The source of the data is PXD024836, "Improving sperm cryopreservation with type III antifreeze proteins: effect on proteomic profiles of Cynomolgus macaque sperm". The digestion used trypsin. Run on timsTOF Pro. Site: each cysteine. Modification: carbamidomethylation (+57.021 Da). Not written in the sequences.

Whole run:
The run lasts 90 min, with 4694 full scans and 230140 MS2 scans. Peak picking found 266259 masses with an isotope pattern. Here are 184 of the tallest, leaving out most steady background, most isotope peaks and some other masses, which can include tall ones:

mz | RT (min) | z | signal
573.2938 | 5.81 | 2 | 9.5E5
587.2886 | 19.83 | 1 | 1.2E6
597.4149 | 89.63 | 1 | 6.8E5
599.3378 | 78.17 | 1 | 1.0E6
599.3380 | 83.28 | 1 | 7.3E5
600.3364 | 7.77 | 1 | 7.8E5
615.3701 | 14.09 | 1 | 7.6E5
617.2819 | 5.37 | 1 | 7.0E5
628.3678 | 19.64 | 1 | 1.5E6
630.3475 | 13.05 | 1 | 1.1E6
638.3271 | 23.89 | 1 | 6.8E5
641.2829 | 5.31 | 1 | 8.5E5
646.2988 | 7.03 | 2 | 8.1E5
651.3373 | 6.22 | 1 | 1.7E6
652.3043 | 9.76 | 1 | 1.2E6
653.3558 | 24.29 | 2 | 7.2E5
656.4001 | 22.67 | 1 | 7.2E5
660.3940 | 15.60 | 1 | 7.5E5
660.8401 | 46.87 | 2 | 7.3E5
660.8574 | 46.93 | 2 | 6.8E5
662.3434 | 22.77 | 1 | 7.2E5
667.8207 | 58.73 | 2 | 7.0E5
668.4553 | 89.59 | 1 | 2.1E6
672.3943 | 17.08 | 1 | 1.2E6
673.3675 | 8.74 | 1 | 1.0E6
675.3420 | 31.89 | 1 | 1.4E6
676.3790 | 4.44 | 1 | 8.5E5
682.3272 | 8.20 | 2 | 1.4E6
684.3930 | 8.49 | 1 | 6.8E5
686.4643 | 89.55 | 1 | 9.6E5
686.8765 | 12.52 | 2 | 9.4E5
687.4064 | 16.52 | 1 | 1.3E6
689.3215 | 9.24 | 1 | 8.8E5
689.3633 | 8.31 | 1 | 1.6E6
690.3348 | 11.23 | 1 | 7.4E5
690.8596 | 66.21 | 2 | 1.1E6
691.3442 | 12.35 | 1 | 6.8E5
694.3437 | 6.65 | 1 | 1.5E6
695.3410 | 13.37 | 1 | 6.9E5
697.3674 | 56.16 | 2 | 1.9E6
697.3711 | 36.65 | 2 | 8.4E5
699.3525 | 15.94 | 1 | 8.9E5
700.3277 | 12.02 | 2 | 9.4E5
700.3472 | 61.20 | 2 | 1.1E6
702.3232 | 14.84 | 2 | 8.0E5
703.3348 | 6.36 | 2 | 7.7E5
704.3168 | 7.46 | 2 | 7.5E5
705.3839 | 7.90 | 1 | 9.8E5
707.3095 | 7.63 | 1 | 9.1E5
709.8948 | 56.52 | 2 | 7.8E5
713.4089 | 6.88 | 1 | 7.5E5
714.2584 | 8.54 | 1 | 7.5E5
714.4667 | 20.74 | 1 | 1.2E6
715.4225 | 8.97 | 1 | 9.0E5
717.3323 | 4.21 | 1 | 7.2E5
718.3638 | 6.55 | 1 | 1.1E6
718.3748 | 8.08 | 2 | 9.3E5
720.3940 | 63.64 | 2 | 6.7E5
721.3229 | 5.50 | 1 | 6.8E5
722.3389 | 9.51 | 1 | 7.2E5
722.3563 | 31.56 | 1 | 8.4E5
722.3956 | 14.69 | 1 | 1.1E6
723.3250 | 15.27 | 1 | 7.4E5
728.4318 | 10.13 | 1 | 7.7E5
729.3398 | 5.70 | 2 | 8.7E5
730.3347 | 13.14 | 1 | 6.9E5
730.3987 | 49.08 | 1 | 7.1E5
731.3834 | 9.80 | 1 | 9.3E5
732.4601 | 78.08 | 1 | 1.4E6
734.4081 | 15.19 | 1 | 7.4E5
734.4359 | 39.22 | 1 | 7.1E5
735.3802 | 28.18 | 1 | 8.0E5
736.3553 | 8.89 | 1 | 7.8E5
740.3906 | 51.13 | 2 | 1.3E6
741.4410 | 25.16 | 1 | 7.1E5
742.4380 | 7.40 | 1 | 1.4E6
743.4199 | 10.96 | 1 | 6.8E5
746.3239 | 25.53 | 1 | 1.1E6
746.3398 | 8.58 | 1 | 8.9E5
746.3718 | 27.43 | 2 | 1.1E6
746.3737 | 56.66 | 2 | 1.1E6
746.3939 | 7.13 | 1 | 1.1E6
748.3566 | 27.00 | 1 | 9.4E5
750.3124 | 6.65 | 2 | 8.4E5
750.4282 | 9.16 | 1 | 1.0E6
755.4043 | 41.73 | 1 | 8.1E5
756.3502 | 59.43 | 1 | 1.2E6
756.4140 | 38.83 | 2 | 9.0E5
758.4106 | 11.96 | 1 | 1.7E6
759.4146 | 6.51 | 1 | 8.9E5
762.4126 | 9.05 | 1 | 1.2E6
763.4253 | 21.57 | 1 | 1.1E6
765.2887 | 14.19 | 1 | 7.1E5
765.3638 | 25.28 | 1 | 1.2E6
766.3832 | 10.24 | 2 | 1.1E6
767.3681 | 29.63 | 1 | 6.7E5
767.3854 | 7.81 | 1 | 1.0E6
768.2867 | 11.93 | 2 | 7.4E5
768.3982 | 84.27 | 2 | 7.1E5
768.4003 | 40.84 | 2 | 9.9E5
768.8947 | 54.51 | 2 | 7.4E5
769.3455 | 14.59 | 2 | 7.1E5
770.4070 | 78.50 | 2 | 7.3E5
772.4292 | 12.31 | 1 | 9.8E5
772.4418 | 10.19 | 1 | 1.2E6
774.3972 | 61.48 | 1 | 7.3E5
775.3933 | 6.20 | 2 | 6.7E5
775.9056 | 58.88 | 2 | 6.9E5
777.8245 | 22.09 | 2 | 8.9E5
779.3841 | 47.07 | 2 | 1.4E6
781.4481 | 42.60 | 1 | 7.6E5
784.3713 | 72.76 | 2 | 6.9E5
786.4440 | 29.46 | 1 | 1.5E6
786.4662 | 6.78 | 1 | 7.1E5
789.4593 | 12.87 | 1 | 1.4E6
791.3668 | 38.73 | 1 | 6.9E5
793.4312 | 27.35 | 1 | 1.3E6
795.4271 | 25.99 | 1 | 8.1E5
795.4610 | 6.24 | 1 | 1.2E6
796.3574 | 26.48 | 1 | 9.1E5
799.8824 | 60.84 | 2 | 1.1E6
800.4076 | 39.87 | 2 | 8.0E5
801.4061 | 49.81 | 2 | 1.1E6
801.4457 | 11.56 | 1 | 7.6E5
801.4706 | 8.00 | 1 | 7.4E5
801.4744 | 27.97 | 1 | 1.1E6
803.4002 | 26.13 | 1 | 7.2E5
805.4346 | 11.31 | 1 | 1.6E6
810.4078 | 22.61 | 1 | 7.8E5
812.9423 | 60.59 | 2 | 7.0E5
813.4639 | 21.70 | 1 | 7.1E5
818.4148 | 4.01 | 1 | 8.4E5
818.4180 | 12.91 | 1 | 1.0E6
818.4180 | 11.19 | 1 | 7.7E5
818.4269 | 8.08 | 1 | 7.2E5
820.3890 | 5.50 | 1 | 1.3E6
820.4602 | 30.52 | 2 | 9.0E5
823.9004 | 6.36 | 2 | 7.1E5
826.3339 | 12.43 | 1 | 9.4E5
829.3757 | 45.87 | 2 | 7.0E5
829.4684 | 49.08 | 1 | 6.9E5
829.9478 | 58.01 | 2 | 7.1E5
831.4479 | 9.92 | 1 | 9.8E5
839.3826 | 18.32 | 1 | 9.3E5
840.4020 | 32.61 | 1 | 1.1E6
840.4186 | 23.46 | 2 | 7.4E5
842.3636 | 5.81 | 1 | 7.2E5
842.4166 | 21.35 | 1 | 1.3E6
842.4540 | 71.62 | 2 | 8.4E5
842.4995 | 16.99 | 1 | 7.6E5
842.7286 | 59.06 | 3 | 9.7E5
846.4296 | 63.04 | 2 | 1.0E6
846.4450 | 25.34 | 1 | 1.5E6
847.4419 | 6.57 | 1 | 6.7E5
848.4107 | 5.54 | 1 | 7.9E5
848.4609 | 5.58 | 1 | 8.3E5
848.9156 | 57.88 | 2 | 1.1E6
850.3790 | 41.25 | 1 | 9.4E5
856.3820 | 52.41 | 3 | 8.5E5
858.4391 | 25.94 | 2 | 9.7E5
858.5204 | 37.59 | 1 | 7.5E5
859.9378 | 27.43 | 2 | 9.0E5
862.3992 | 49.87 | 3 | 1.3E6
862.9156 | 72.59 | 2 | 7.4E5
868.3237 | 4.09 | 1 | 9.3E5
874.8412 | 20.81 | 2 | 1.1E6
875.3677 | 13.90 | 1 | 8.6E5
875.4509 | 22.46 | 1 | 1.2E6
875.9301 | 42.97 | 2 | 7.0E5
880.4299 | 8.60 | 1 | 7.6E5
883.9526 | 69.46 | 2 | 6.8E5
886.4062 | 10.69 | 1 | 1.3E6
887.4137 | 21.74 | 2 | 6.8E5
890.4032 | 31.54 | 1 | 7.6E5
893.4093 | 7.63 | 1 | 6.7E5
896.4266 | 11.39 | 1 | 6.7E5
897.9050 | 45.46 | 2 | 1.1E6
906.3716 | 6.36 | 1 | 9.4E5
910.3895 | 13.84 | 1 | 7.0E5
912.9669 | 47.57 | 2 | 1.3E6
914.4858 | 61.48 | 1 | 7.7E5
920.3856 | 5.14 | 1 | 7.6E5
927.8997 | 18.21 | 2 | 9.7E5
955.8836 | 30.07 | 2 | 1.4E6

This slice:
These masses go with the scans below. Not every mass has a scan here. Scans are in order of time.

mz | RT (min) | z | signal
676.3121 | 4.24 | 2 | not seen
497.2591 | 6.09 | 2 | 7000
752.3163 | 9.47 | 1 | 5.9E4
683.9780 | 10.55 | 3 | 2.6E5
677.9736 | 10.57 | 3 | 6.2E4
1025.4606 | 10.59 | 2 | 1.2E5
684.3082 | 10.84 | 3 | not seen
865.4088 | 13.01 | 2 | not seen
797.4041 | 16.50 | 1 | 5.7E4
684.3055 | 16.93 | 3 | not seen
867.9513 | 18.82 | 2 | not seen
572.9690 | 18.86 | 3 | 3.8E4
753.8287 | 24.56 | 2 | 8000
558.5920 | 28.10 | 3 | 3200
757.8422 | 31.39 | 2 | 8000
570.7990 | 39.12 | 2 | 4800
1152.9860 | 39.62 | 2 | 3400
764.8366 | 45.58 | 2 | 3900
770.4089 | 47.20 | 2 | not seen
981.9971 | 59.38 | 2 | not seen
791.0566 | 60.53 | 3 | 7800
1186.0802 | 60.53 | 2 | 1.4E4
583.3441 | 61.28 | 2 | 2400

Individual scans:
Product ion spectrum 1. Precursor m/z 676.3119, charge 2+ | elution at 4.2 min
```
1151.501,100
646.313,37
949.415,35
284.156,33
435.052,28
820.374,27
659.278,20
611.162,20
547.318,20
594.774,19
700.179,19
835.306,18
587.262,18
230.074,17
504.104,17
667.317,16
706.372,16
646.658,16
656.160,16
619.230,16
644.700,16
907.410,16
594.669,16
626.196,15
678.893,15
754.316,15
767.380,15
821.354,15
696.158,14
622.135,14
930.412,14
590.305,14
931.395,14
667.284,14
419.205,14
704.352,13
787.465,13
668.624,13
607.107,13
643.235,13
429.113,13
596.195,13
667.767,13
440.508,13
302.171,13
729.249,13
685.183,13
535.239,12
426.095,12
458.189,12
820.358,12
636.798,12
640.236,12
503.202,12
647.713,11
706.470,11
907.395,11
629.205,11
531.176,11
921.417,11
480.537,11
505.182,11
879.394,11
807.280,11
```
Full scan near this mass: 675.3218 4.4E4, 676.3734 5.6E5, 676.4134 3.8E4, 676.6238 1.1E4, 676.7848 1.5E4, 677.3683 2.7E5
Fragment matches:
mz,ion
820.374,y7
949.415,y8 +E
1151.501,y10 +TT
302.171,b3 +TVT
931.395,y8-H2O
284.156,b3-H2O
667.317,precursor-H2O 2+
Best candidate: TVTTEDDSGQK(carb)K 30% or TVTTEDDSGQKK(carb) 5%

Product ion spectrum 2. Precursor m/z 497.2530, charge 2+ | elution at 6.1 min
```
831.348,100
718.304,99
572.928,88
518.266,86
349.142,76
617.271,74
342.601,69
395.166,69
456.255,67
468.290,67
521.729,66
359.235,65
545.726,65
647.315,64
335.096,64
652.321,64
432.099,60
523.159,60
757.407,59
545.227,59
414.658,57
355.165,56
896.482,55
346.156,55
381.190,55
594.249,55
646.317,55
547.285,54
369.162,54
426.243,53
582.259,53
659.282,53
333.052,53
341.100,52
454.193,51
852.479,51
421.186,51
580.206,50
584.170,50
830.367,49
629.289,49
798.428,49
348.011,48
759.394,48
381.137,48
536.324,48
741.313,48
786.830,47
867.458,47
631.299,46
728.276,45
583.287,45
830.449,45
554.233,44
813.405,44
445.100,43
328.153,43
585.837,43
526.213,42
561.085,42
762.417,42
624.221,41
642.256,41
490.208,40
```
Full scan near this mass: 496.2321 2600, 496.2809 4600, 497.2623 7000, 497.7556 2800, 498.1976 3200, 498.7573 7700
Fragment matches: no assignments
Best candidate: none found

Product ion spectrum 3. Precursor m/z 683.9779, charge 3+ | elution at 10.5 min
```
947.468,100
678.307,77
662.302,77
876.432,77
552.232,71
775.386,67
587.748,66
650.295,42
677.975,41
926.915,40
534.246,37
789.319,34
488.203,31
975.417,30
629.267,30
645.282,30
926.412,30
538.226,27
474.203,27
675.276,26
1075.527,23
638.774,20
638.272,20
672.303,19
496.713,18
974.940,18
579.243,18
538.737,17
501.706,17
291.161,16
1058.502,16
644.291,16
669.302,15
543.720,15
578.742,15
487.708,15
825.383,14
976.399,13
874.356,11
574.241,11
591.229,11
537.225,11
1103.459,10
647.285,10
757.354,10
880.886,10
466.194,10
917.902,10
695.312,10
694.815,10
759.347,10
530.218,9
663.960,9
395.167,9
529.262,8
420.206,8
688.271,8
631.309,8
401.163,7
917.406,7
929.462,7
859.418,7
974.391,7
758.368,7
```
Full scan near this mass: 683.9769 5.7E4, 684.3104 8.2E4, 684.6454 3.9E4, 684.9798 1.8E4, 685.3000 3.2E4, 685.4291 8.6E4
Fragment matches:
mz,ion
291.161,y3 +SGK
420.206,y4 +E
534.246,y5 +N
662.302,y6 +Q
775.386,y7 +L
876.432,y8 +T
947.468,y9 +A
1075.527,y10 +Q
631.309,y11 2+ +W
825.383,y14 2+ +HHN
926.412,y16 2+ +SD
974.940,y17 2+ +P
650.295,y17 3+
401.163,b4
538.226,b5 +H
675.276,b6 +H
789.319,b7 +N
395.167,b7 2+
488.203,b8 2+ +W
1103.459,b9 +Q
552.232,b9 2+
587.748,b10 2+ +A
638.272,b11 2+ +T
694.815,b12 2+ +L
644.291,y6-H2O
645.282,y6-NH3
758.368,y7-NH3
929.462,y9-H2O
1058.502,y10-NH3
529.262,y10-H2O 2+
917.406,y16-H2O 2+
917.902,y16-NH3 2+
543.720,b9-NH3 2+
578.742,b10-H2O 2+
629.267,b11-H2O 2+
647.285,a6
677.975,precursor-H2O 3+
678.307,precursor-NH3 3+
688.271,PSDHHN internal
579.243,b10-H2O 2+ isotope
638.774,b11 2+ isotope
695.312,b12 2+ isotope
926.915,y16 2+ isotope
Best candidate: TPSDHHNWQATLQNESGK 99%

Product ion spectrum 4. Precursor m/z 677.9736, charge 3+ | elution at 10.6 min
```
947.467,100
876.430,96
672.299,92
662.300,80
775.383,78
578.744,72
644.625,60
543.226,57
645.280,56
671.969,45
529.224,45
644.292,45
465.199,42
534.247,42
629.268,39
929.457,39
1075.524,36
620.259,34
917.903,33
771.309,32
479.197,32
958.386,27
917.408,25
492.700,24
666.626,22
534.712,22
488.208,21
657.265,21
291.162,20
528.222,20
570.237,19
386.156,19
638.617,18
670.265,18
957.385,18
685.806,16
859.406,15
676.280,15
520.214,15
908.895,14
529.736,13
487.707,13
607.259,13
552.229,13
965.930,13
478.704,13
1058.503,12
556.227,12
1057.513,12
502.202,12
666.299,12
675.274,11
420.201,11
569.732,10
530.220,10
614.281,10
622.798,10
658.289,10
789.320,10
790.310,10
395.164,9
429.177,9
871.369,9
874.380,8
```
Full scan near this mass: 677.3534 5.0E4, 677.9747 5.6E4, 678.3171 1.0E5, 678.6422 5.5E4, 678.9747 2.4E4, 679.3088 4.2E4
Fragment matches: no assignments
Best candidate: unidentified

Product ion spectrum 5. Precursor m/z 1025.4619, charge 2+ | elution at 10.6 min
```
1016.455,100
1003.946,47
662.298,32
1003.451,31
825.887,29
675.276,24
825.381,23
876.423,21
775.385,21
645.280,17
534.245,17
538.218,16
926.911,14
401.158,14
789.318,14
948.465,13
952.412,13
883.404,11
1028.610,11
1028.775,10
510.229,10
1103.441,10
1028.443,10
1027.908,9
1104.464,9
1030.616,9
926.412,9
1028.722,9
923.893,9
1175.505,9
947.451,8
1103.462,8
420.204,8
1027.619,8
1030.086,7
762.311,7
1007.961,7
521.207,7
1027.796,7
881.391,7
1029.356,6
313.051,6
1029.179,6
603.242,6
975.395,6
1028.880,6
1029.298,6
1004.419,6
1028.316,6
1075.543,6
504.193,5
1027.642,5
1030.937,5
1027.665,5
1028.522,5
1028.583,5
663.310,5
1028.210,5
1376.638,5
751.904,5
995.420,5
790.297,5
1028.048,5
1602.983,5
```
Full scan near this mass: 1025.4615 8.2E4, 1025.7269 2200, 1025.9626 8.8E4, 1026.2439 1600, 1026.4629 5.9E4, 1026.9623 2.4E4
Same neutral mass as scan 3, in a different charge state and at about the same time. Shared peaks include that scan's b9, y4, y5, y6, y7, y8, y14 2+ and y16 2+.
Fragment matches:
mz,ion
420.204,y4
534.245,y5 +N
662.298,y6 +Q
775.385,y7 +L
876.423,y8 +T
825.381,y14 2+
926.412,y16 2+ +SD
401.158,b4
538.218,b5 +H
675.276,b6 +H
789.318,b7 +N
975.395,b8 +W
1103.462,b9 +Q
923.893,b16 2+
952.412,b17 2+ +G
645.280,y6-NH3
1016.455,precursor-H2O 2+
825.887,y14 2+ isotope
926.911,y16 2+ isotope
1104.464,b9 isotope
Best candidate: TPSDHHNWQATLQNESGK 99%

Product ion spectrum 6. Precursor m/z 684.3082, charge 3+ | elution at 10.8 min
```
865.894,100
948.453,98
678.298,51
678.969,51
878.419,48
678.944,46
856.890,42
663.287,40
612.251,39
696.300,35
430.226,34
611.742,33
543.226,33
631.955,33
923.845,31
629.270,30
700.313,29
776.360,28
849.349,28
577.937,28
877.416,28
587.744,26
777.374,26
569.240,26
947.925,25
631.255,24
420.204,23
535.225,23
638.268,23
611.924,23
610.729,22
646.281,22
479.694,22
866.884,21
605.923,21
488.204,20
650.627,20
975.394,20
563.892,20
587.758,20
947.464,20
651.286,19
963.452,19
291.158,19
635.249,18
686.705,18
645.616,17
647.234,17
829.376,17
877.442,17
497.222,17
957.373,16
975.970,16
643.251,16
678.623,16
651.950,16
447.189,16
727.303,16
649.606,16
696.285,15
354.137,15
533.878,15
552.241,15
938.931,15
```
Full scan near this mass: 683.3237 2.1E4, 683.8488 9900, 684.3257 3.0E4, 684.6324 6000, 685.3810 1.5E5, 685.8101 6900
Compared with scan 3, the neutral mass is about 0.99 Da heavier. Shared peaks include that scan's b8 2+, b10 2+, b11 2+ and y4. Moved by the same mass: that scan's y5 to 535.225, y6 to 663.287, y7 to 776.360, y8 to 877.416, y9 to 948.453.
Fragment matches:
mz,ion
420.204,y4
535.225,y5 +N(deam)
663.287,y6 +Q
776.360,y7 +L
877.416,y8 +T
948.453,y9 +A
975.394,b8
488.204,b8 2+
587.744,b10 2+ +QA
638.268,b11 2+ +T
957.373,b8-H2O
479.694,b8-NH3 2+
543.226,b9-H2O 2+
629.270,b11-H2O 2+
678.298,precursor-H2O 3+
678.623,precursor-NH3 3+
Best candidate: TPSDHHNWQATLQN(deam)ESGK 75%

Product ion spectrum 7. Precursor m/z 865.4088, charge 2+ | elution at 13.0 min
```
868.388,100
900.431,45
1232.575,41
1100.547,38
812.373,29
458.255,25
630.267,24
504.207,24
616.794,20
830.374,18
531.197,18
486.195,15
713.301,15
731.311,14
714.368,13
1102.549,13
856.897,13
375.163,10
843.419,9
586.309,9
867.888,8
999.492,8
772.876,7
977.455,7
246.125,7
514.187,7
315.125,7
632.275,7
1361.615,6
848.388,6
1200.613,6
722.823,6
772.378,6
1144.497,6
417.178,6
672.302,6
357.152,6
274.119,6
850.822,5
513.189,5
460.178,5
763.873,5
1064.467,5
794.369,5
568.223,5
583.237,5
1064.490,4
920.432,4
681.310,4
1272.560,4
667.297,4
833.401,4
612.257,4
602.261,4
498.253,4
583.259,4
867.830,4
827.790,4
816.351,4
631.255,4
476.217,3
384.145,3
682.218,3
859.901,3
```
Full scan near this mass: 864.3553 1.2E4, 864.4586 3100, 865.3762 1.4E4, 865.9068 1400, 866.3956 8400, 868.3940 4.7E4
Fragment matches:
mz,ion
458.255,y4
586.309,y5 +Q
714.368,y6 +Q
843.419,y7 +E
900.431,y8 +G
999.492,y9 +V
1100.547,y10 +T
772.378,y14 2+
315.125,b3 +GEQ
531.197,b5 +TD
630.267,b6 +V
731.311,b7 +T
830.374,b8 +V
1144.497,b11 +GEQ
1272.560,b12 +Q
763.873,y14-NH3 2+
513.189,b5-H2O
612.257,b6-H2O
713.301,b7-H2O
812.373,b8-H2O
856.897,precursor-NH3 2+
772.876,y14 2+ isotope
Best candidate: GEQTDVTVGEQQPVDK 99%

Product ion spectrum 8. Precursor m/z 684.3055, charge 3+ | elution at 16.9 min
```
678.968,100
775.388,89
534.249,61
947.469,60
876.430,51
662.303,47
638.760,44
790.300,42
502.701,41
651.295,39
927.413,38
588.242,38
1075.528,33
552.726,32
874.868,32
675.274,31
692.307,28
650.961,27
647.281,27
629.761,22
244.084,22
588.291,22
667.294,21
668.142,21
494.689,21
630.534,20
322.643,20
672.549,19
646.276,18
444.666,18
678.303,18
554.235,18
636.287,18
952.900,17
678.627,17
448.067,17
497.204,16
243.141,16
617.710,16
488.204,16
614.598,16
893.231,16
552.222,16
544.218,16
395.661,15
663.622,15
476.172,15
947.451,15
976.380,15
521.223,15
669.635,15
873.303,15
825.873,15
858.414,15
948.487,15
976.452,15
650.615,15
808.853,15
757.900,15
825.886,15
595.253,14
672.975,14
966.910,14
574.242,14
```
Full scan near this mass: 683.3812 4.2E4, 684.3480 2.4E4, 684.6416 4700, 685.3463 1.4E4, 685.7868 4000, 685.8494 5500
Against scan 3, this peptide measures about 0.98 Da heavier. Shared peaks include that scan's b6, y5, y6, y7, y8, y9 and y10. Moved by the same mass, divided by the ion's charge: that scan's b7 to 790.300, b7 2+ to 395.661, b9 2+ to 552.726, b10 2+ to 588.242, b11 2+ to 638.760.
Fragment matches:
mz,ion
534.249,y5
662.303,y6 +Q
775.388,y7 +L
876.430,y8 +T
947.469,y9 +A
1075.528,y10 +Q
825.886,y14 2+
675.274,b6
790.300,b7 +N(deam)
395.661,b7 2+
976.380,b8 +W
552.726,b9 2+ +Q
588.242,b10 2+ +A
638.760,b11 2+ +T
952.900,b17 2+
858.414,y8-H2O
874.868,y15-NH3 2+
966.910,y17-NH3 2+
544.218,b9-NH3 2+
629.761,b11-H2O 2+
647.281,a6
678.303,precursor-H2O 3+
678.627,precursor-NH3 3+
Best candidate: TPSDHHN(deam)WQATLQNESGK 98%

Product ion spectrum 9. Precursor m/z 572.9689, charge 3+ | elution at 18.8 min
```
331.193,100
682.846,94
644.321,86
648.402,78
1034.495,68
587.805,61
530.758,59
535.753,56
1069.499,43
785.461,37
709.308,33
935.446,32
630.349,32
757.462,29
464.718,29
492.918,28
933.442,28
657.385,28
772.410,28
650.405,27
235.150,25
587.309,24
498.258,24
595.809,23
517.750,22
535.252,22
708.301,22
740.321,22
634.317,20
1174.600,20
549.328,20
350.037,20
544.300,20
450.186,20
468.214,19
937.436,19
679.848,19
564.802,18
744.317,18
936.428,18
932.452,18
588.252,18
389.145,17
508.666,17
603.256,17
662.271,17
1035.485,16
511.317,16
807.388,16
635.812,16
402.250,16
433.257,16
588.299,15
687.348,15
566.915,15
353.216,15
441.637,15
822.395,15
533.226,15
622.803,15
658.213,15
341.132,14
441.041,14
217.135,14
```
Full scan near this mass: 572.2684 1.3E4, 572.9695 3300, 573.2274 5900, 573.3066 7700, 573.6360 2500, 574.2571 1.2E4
Fragment matches:
mz,ion
331.193,y3 +PSK
544.300,y5 +NV
657.385,y6 +I
772.410,y7 +D
932.452,y8 +C
1069.499,y9 +H
535.252,y9 2+
634.317,y11 2+ +VV
682.846,y12 2+ +P
353.216,b3 +(pyro)-EIK
549.328,b5 +PV
648.402,b6 +V
785.461,b7 +H
530.758,b9 2+ +CD
587.309,b10 2+ +I
644.321,b11 2+ +N
635.812,b11-NH3 2+
757.462,a7
389.145,CDI internal
708.301,PVVHCD internal
Best candidate: (pyro)-EIKPVVHCDINVPSK 70%

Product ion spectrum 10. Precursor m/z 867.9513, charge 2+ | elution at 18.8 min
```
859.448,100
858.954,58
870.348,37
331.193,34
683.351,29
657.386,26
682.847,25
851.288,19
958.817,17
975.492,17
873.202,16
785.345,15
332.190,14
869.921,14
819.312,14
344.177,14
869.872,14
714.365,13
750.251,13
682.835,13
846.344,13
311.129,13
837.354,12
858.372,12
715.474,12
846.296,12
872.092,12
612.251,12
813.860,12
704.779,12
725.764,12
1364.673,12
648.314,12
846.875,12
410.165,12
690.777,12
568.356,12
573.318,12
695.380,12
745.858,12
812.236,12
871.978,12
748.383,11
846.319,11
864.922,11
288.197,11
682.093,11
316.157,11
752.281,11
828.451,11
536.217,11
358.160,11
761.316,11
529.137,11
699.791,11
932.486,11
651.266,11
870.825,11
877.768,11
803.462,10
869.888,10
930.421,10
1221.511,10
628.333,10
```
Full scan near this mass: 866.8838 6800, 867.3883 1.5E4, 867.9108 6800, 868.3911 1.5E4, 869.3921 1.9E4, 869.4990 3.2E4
Fragment matches:
mz,ion
331.193,y3 +PSK
657.386,y6 +INV
1364.673,y12
682.847,y12 2+
803.462,b7
858.954,precursor-H2O 2+
859.448,precursor-NH3 2+
683.351,y12 2+ isotope
Best candidate: EIKPVVHCDINVPSK 90%

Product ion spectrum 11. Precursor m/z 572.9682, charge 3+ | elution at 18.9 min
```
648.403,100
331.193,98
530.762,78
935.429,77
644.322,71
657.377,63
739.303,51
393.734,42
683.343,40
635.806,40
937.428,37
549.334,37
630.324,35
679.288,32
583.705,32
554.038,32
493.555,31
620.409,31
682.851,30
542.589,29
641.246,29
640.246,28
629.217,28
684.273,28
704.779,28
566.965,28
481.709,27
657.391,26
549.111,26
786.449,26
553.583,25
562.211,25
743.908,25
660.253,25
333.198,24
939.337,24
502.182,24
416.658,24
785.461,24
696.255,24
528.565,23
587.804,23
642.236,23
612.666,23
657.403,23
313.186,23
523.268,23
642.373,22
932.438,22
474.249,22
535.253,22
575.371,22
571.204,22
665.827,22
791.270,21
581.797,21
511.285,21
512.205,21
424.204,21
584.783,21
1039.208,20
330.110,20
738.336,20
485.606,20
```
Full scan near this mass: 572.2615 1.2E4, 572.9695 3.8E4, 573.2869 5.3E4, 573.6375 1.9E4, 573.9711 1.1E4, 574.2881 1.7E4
Compared with scan 10, this peptide measures about 18.01 Da lighter. Shared peaks include scan 10's y3, y6 and y12 2+. Moved by the same mass: that scan's b7 to 785.461.
Fragment matches:
mz,ion
331.193,y3 +PSK
657.391,y6 +INV
932.438,y8 +CD
535.253,y9 2+ +H
584.783,y10 2+ +V
682.851,y12 2+ +PV
549.334,b5
648.403,b6 +V
785.461,b7 +H
530.762,b9 2+ +CD
644.322,b11 2+ +IN
313.186,y3-H2O
635.806,b11-NH3 2+
620.409,a6
566.965,precursor-H2O 3+
Best candidate: (pyro)-EIKPVVHCDINVPSK 70%

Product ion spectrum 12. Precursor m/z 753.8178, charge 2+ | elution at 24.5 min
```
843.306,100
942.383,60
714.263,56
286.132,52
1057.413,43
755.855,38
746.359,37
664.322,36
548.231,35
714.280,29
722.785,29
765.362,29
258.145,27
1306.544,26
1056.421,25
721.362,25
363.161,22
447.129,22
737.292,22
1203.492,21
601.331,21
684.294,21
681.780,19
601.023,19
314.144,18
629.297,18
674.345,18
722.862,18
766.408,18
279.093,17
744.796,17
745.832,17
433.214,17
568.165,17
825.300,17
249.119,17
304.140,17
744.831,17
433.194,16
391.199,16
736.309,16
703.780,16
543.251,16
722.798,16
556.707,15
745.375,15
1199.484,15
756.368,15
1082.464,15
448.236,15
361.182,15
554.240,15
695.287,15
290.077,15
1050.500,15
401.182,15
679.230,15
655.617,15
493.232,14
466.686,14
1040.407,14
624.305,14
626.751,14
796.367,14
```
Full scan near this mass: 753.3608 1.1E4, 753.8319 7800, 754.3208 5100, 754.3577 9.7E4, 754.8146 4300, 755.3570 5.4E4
Fragment matches:
mz,ion
554.240,y4
714.280,y5 +C
843.306,y6 +E
942.383,y7 +V
1056.421,y8 +N
1203.492,y9 +F
664.322,b6
258.145,y2-H2O
825.300,y6-H2O
286.132,b3-H2O
433.214,b4-H2O
548.231,b5-NH3
361.182,FNV internal
363.161,TFN internal
568.165,ECYD internal
Best candidate: TTTFNVECYDEK 99%

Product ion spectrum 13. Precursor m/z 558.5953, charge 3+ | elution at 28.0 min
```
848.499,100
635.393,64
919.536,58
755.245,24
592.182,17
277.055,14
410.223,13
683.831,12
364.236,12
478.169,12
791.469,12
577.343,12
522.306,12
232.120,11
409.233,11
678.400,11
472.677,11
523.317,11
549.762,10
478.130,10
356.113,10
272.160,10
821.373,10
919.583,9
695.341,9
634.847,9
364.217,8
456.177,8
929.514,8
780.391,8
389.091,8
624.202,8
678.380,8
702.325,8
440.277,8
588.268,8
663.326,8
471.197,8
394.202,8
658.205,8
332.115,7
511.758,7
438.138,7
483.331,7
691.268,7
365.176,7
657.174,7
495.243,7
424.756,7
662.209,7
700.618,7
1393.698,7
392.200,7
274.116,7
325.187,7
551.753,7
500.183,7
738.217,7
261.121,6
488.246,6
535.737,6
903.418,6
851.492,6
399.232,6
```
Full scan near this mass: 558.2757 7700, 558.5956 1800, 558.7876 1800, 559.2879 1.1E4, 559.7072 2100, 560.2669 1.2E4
Fragment matches:
mz,ion
409.233,y3 +HPR
522.306,y4 +L
635.393,y5 +L
791.469,y7 +GV
848.499,y8 +G
424.756,y8 2+
919.536,y9 +A
478.130,b4
592.182,b5 +N
755.245,b6 +Y
392.200,y3-NH3
389.091,b3-H2O
738.217,b6-NH3
Best candidate: MCDANYAGGVLLHPR 90%

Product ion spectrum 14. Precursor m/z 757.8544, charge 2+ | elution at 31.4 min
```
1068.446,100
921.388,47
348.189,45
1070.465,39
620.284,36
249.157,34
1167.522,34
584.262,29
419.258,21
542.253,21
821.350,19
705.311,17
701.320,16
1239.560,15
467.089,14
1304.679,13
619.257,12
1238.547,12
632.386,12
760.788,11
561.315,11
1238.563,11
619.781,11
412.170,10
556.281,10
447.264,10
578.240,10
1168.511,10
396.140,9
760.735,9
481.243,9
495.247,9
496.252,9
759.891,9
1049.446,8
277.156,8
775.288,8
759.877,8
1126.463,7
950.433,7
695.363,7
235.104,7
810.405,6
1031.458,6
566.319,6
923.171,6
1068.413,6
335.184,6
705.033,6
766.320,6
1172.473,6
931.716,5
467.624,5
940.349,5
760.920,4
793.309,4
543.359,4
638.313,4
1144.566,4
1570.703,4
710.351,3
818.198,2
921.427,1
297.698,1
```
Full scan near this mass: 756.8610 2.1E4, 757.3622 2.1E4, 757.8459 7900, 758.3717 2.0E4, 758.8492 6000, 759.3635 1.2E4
Fragment matches:
mz,ion
542.253,y4
705.311,y5 +Y
921.388,y7 +TD
1068.446,y8 +F
1167.522,y9 +V
584.262,y9 2+
1238.563,y10 +A
619.781,y10 2+
701.320,y11 2+ +Y
277.156,b2 +LY
348.189,b3 +A
447.264,b4 +V
695.363,b6 +FT
810.405,b7 +D
1239.560,b10 +YEH
620.284,b10 2+
249.157,a2
235.104,YA internal
481.243,YAVF internal
Best candidate: LYAVFTDYEHEK 99%

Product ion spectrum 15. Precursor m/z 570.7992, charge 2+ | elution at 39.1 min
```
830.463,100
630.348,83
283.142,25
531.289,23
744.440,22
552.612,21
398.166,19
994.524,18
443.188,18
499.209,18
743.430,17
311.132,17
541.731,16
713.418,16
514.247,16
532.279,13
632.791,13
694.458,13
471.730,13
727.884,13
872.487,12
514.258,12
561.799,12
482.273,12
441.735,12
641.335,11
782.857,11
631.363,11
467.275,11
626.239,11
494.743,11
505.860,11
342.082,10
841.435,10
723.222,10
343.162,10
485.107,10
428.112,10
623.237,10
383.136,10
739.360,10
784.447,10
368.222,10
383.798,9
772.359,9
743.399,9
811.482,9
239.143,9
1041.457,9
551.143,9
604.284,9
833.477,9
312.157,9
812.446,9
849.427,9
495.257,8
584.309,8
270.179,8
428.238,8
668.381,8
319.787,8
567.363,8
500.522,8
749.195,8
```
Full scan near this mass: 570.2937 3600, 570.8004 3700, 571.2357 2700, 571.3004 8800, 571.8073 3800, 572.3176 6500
Fragment matches:
mz,ion
531.289,y5
630.348,y6 +V
743.430,y7 +L
830.463,y8 +S
311.132,b2 +FY
398.166,b3 +S
514.258,y5-NH3
812.446,y8-H2O
283.142,a2
561.799,precursor-H2O 2+
270.179,LVG internal
Best candidate: FYSLVGAVER 85%

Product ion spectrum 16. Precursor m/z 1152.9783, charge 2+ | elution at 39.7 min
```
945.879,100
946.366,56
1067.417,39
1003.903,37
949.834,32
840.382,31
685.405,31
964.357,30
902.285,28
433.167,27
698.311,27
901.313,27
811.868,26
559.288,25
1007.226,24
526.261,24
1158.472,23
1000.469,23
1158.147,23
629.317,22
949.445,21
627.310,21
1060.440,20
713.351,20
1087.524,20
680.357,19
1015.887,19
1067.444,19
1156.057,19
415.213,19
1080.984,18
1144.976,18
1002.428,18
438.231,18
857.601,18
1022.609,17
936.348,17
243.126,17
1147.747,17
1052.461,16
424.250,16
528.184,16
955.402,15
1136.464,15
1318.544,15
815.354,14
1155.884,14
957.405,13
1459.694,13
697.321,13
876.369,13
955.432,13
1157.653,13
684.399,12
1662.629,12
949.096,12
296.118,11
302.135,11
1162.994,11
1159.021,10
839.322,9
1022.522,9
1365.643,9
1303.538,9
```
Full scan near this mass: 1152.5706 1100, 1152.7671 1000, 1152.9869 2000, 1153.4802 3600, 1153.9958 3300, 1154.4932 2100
Fragment matches:
mz,ion
680.357,y5
840.382,y6 +C
955.432,y7 +D
1318.544,y10 +TDF
945.879,y15 2+
1002.428,y16 2+ +L
302.135,b3 +TAE
415.213,b4 +L
713.351,b7 +PNS
1662.629,y13-NH3
Best candidate: TAELPNSCNTDFDCQEYLK 85%

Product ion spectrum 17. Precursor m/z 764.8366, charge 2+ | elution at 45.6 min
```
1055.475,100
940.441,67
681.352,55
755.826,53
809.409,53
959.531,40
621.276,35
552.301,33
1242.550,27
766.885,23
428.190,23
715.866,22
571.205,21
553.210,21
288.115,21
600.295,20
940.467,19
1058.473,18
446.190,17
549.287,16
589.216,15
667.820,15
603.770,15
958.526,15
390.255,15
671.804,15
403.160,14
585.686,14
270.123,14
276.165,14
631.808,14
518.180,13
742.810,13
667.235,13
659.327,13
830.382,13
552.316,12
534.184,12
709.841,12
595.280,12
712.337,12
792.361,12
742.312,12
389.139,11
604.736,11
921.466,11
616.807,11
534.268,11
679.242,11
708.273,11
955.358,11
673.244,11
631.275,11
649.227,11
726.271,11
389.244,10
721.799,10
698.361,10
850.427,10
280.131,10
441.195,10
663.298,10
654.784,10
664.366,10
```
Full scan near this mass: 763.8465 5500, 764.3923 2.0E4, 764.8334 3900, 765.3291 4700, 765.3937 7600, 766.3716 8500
Fragment matches:
mz,ion
276.165,y2 +TR
389.244,y3 +I
552.316,y4 +Y
681.352,y5 +E
809.409,y6 +Q
940.467,y7 +M
1055.475,y8 +D
621.276,y9 2+ +W
671.804,y10 2+ +T
288.115,b3 +ADT
589.216,b5 +WD
663.298,y10-NH3 2+
571.205,b5-H2O
755.826,precursor-H2O 2+
403.160,DTW internal
Best candidate: ADTWDMQEYITR 99%

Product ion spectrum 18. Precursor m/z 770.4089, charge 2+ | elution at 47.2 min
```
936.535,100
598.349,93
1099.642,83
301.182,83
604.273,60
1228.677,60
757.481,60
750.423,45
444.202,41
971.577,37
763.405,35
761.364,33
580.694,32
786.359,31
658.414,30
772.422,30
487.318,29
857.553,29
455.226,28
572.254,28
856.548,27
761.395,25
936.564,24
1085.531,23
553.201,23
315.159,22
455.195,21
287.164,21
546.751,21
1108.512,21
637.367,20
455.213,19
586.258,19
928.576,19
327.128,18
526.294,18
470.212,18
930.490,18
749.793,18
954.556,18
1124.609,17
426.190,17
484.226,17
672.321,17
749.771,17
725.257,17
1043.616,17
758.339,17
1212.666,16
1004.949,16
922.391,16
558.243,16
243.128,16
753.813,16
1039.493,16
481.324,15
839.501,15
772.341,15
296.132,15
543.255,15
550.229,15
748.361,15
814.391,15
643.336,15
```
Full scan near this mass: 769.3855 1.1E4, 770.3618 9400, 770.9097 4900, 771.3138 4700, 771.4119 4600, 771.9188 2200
Fragment matches:
mz,ion
301.182,y3 +PGK
598.349,y6 +PSL
839.501,y9 +GAL
936.564,y10 +P
1124.609,y12 +GM
604.273,b7
758.339,b9 +PG
455.226,b6-H2O
586.258,b7-H2O
761.395,precursor-H2O 2+
Best candidate: TGLSGGMPGALPSLPGK 75%

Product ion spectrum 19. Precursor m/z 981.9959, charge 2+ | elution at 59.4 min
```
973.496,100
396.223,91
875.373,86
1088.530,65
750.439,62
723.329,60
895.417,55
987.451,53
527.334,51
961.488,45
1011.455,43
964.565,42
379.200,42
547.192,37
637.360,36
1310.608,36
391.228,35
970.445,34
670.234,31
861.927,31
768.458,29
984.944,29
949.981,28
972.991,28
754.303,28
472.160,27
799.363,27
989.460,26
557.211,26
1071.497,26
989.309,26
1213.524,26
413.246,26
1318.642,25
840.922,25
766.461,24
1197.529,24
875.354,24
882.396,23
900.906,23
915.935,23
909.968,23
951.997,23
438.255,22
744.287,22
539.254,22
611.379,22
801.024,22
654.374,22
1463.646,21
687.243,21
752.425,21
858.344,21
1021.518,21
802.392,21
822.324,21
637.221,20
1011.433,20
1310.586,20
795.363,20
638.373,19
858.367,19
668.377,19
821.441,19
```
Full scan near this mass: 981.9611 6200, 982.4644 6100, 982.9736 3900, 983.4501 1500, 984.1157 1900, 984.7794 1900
Fragment matches: no assignments
Best candidate: no peptide assigned

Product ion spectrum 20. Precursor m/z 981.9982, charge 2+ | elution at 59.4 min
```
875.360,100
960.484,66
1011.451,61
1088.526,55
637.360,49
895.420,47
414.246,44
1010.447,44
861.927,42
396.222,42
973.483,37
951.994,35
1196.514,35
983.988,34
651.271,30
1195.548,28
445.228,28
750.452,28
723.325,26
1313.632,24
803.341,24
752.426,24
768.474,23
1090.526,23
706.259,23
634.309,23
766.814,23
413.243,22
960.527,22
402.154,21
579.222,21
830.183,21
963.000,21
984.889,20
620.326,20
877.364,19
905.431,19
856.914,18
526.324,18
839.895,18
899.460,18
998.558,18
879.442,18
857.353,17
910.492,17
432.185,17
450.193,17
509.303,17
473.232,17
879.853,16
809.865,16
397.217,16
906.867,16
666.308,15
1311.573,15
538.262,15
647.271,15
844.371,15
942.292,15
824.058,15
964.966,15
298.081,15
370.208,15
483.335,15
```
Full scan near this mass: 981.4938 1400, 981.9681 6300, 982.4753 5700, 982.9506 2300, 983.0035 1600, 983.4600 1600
Fragment matches:
mz,ion
538.262,y4
666.308,y5 +Q
723.325,y6 +G
895.420,y8 +TA
1010.447,y9 +D
1196.514,y10 +W
413.243,b3 +QIK(carb)
526.324,b4 +L
396.222,b3-NH3
509.303,b4-NH3
637.360,b5-NH3
750.452,b6-NH3
973.483,precursor-NH3 2+
402.154,GQES internal
Best candidate: QIK(carb)LQIWDTAGQESFR 30% or (carb)-QIKLQIWDTAGQESFR 10%

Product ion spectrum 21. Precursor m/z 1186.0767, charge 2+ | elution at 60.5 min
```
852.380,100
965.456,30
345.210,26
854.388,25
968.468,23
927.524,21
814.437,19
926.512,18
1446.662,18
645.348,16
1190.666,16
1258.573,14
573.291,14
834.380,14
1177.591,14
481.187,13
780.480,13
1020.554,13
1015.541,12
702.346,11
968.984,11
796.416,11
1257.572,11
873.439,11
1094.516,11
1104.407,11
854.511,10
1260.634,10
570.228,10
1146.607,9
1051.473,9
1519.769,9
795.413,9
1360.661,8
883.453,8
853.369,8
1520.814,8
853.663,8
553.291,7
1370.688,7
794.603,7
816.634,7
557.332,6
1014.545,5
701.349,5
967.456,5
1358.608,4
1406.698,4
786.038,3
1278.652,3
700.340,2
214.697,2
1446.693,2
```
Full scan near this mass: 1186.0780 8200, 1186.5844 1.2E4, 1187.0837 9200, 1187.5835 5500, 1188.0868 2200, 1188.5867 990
Fragment matches:
mz,ion
345.210,y3 +PTK
852.380,y7
965.456,y8 +L
1094.516,y9 +E
1257.572,y10 +Y
1358.608,y11 +T
700.340,b6
926.512,b8 +LL
1406.698,b12
1519.769,b13 +L
834.380,y7-H2O
795.413,b7-H2O
796.416,b7-NH3
1260.634,b11-NH3
1177.591,precursor-NH3 2+
481.187,STYE internal
1258.573,y10 isotope
Best candidate: IIEEQSLLSTYELPSCYPTK 90%

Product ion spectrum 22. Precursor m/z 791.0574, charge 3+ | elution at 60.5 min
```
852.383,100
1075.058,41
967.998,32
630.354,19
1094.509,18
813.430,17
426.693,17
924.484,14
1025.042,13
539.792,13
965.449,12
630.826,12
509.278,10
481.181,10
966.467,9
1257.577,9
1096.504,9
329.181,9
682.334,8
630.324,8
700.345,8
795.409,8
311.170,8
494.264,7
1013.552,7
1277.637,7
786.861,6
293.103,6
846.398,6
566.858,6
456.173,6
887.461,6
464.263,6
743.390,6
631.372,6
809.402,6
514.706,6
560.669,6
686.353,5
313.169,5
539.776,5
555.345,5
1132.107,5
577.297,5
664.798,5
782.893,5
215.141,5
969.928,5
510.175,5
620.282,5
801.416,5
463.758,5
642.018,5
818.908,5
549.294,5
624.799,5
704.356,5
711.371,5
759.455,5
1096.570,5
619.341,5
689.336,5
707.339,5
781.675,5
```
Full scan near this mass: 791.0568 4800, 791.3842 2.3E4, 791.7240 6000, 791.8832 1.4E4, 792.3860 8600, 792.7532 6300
Same neutral mass as scan 21, at another charge and at about the same time. Recurring here: that scan's b6, y7, y8, y9 and y10.
Fragment matches:
mz,ion
852.383,y7
426.693,y7 2+
965.449,y8 +L
1094.509,y9 +E
1257.577,y10 +Y
700.345,b6
813.430,b7 +L
1013.552,b9 +LS
1277.637,b11 +TY
620.282,y10-H2O 2+
682.334,b6-H2O
795.409,b7-H2O
1096.570,b10-H2O
311.170,QSL-H2O internal
329.181,QSL internal
Best candidate: IIEEQSLLSTYELPSCYPTK 90%

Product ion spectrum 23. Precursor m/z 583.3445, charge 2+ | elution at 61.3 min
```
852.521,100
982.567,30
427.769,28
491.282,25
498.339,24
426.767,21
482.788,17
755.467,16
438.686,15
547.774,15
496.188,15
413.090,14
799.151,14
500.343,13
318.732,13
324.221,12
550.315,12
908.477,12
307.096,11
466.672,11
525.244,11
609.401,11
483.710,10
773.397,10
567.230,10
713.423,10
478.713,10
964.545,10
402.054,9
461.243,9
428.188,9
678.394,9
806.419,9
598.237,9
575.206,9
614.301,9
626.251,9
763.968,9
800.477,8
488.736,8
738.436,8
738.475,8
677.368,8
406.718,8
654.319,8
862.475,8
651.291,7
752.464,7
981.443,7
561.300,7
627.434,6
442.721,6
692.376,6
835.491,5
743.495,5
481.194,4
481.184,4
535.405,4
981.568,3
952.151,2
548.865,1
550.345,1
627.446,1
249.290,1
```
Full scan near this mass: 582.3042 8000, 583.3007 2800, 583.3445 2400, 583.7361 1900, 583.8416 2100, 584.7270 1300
Fragment matches:
mz,ion
498.339,y4
755.467,y6 +EK
852.521,y7 +P
426.767,y7 2+
981.568,y8 +E
491.282,y8 2+
609.401,y5-NH3
738.436,y6-NH3
835.491,y7-NH3
964.545,y8-NH3
Best candidate: ALEPEKPLLR 70%

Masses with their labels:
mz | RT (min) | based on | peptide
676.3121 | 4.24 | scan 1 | TVTTEDDSGQK(carb)K (only a guess)
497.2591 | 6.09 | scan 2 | not assigned
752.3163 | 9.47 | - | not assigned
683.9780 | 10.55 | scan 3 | TPSDHHNWQATLQNESGK
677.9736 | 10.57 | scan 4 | not assigned
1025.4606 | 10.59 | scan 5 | TPSDHHNWQATLQNESGK
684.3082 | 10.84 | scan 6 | TPSDHHNWQATLQN(deam)ESGK (uncertain)
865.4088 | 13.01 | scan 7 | GEQTDVTVGEQQPVDK
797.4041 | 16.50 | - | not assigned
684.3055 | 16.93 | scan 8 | TPSDHHN(deam)WQATLQNESGK
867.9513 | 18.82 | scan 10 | EIKPVVHCDINVPSK
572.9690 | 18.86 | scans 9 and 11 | (pyro)-EIKPVVHCDINVPSK (uncertain)
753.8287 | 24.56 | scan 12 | TTTFNVECYDEK
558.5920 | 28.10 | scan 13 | MCDANYAGGVLLHPR
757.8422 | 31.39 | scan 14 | LYAVFTDYEHEK
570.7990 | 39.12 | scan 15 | FYSLVGAVER
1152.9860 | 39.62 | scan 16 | TAELPNSCNTDFDCQEYLK
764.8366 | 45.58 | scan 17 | ADTWDMQEYITR
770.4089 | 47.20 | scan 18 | TGLSGGMPGALPSLPGK (uncertain)
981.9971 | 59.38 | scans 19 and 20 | QIK(carb)LQIWDTAGQESFR (only a guess)
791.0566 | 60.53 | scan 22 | IIEEQSLLSTYELPSCYPTK
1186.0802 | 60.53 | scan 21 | IIEEQSLLSTYELPSCYPTK
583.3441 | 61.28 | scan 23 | ALEPEKPLLR (uncertain)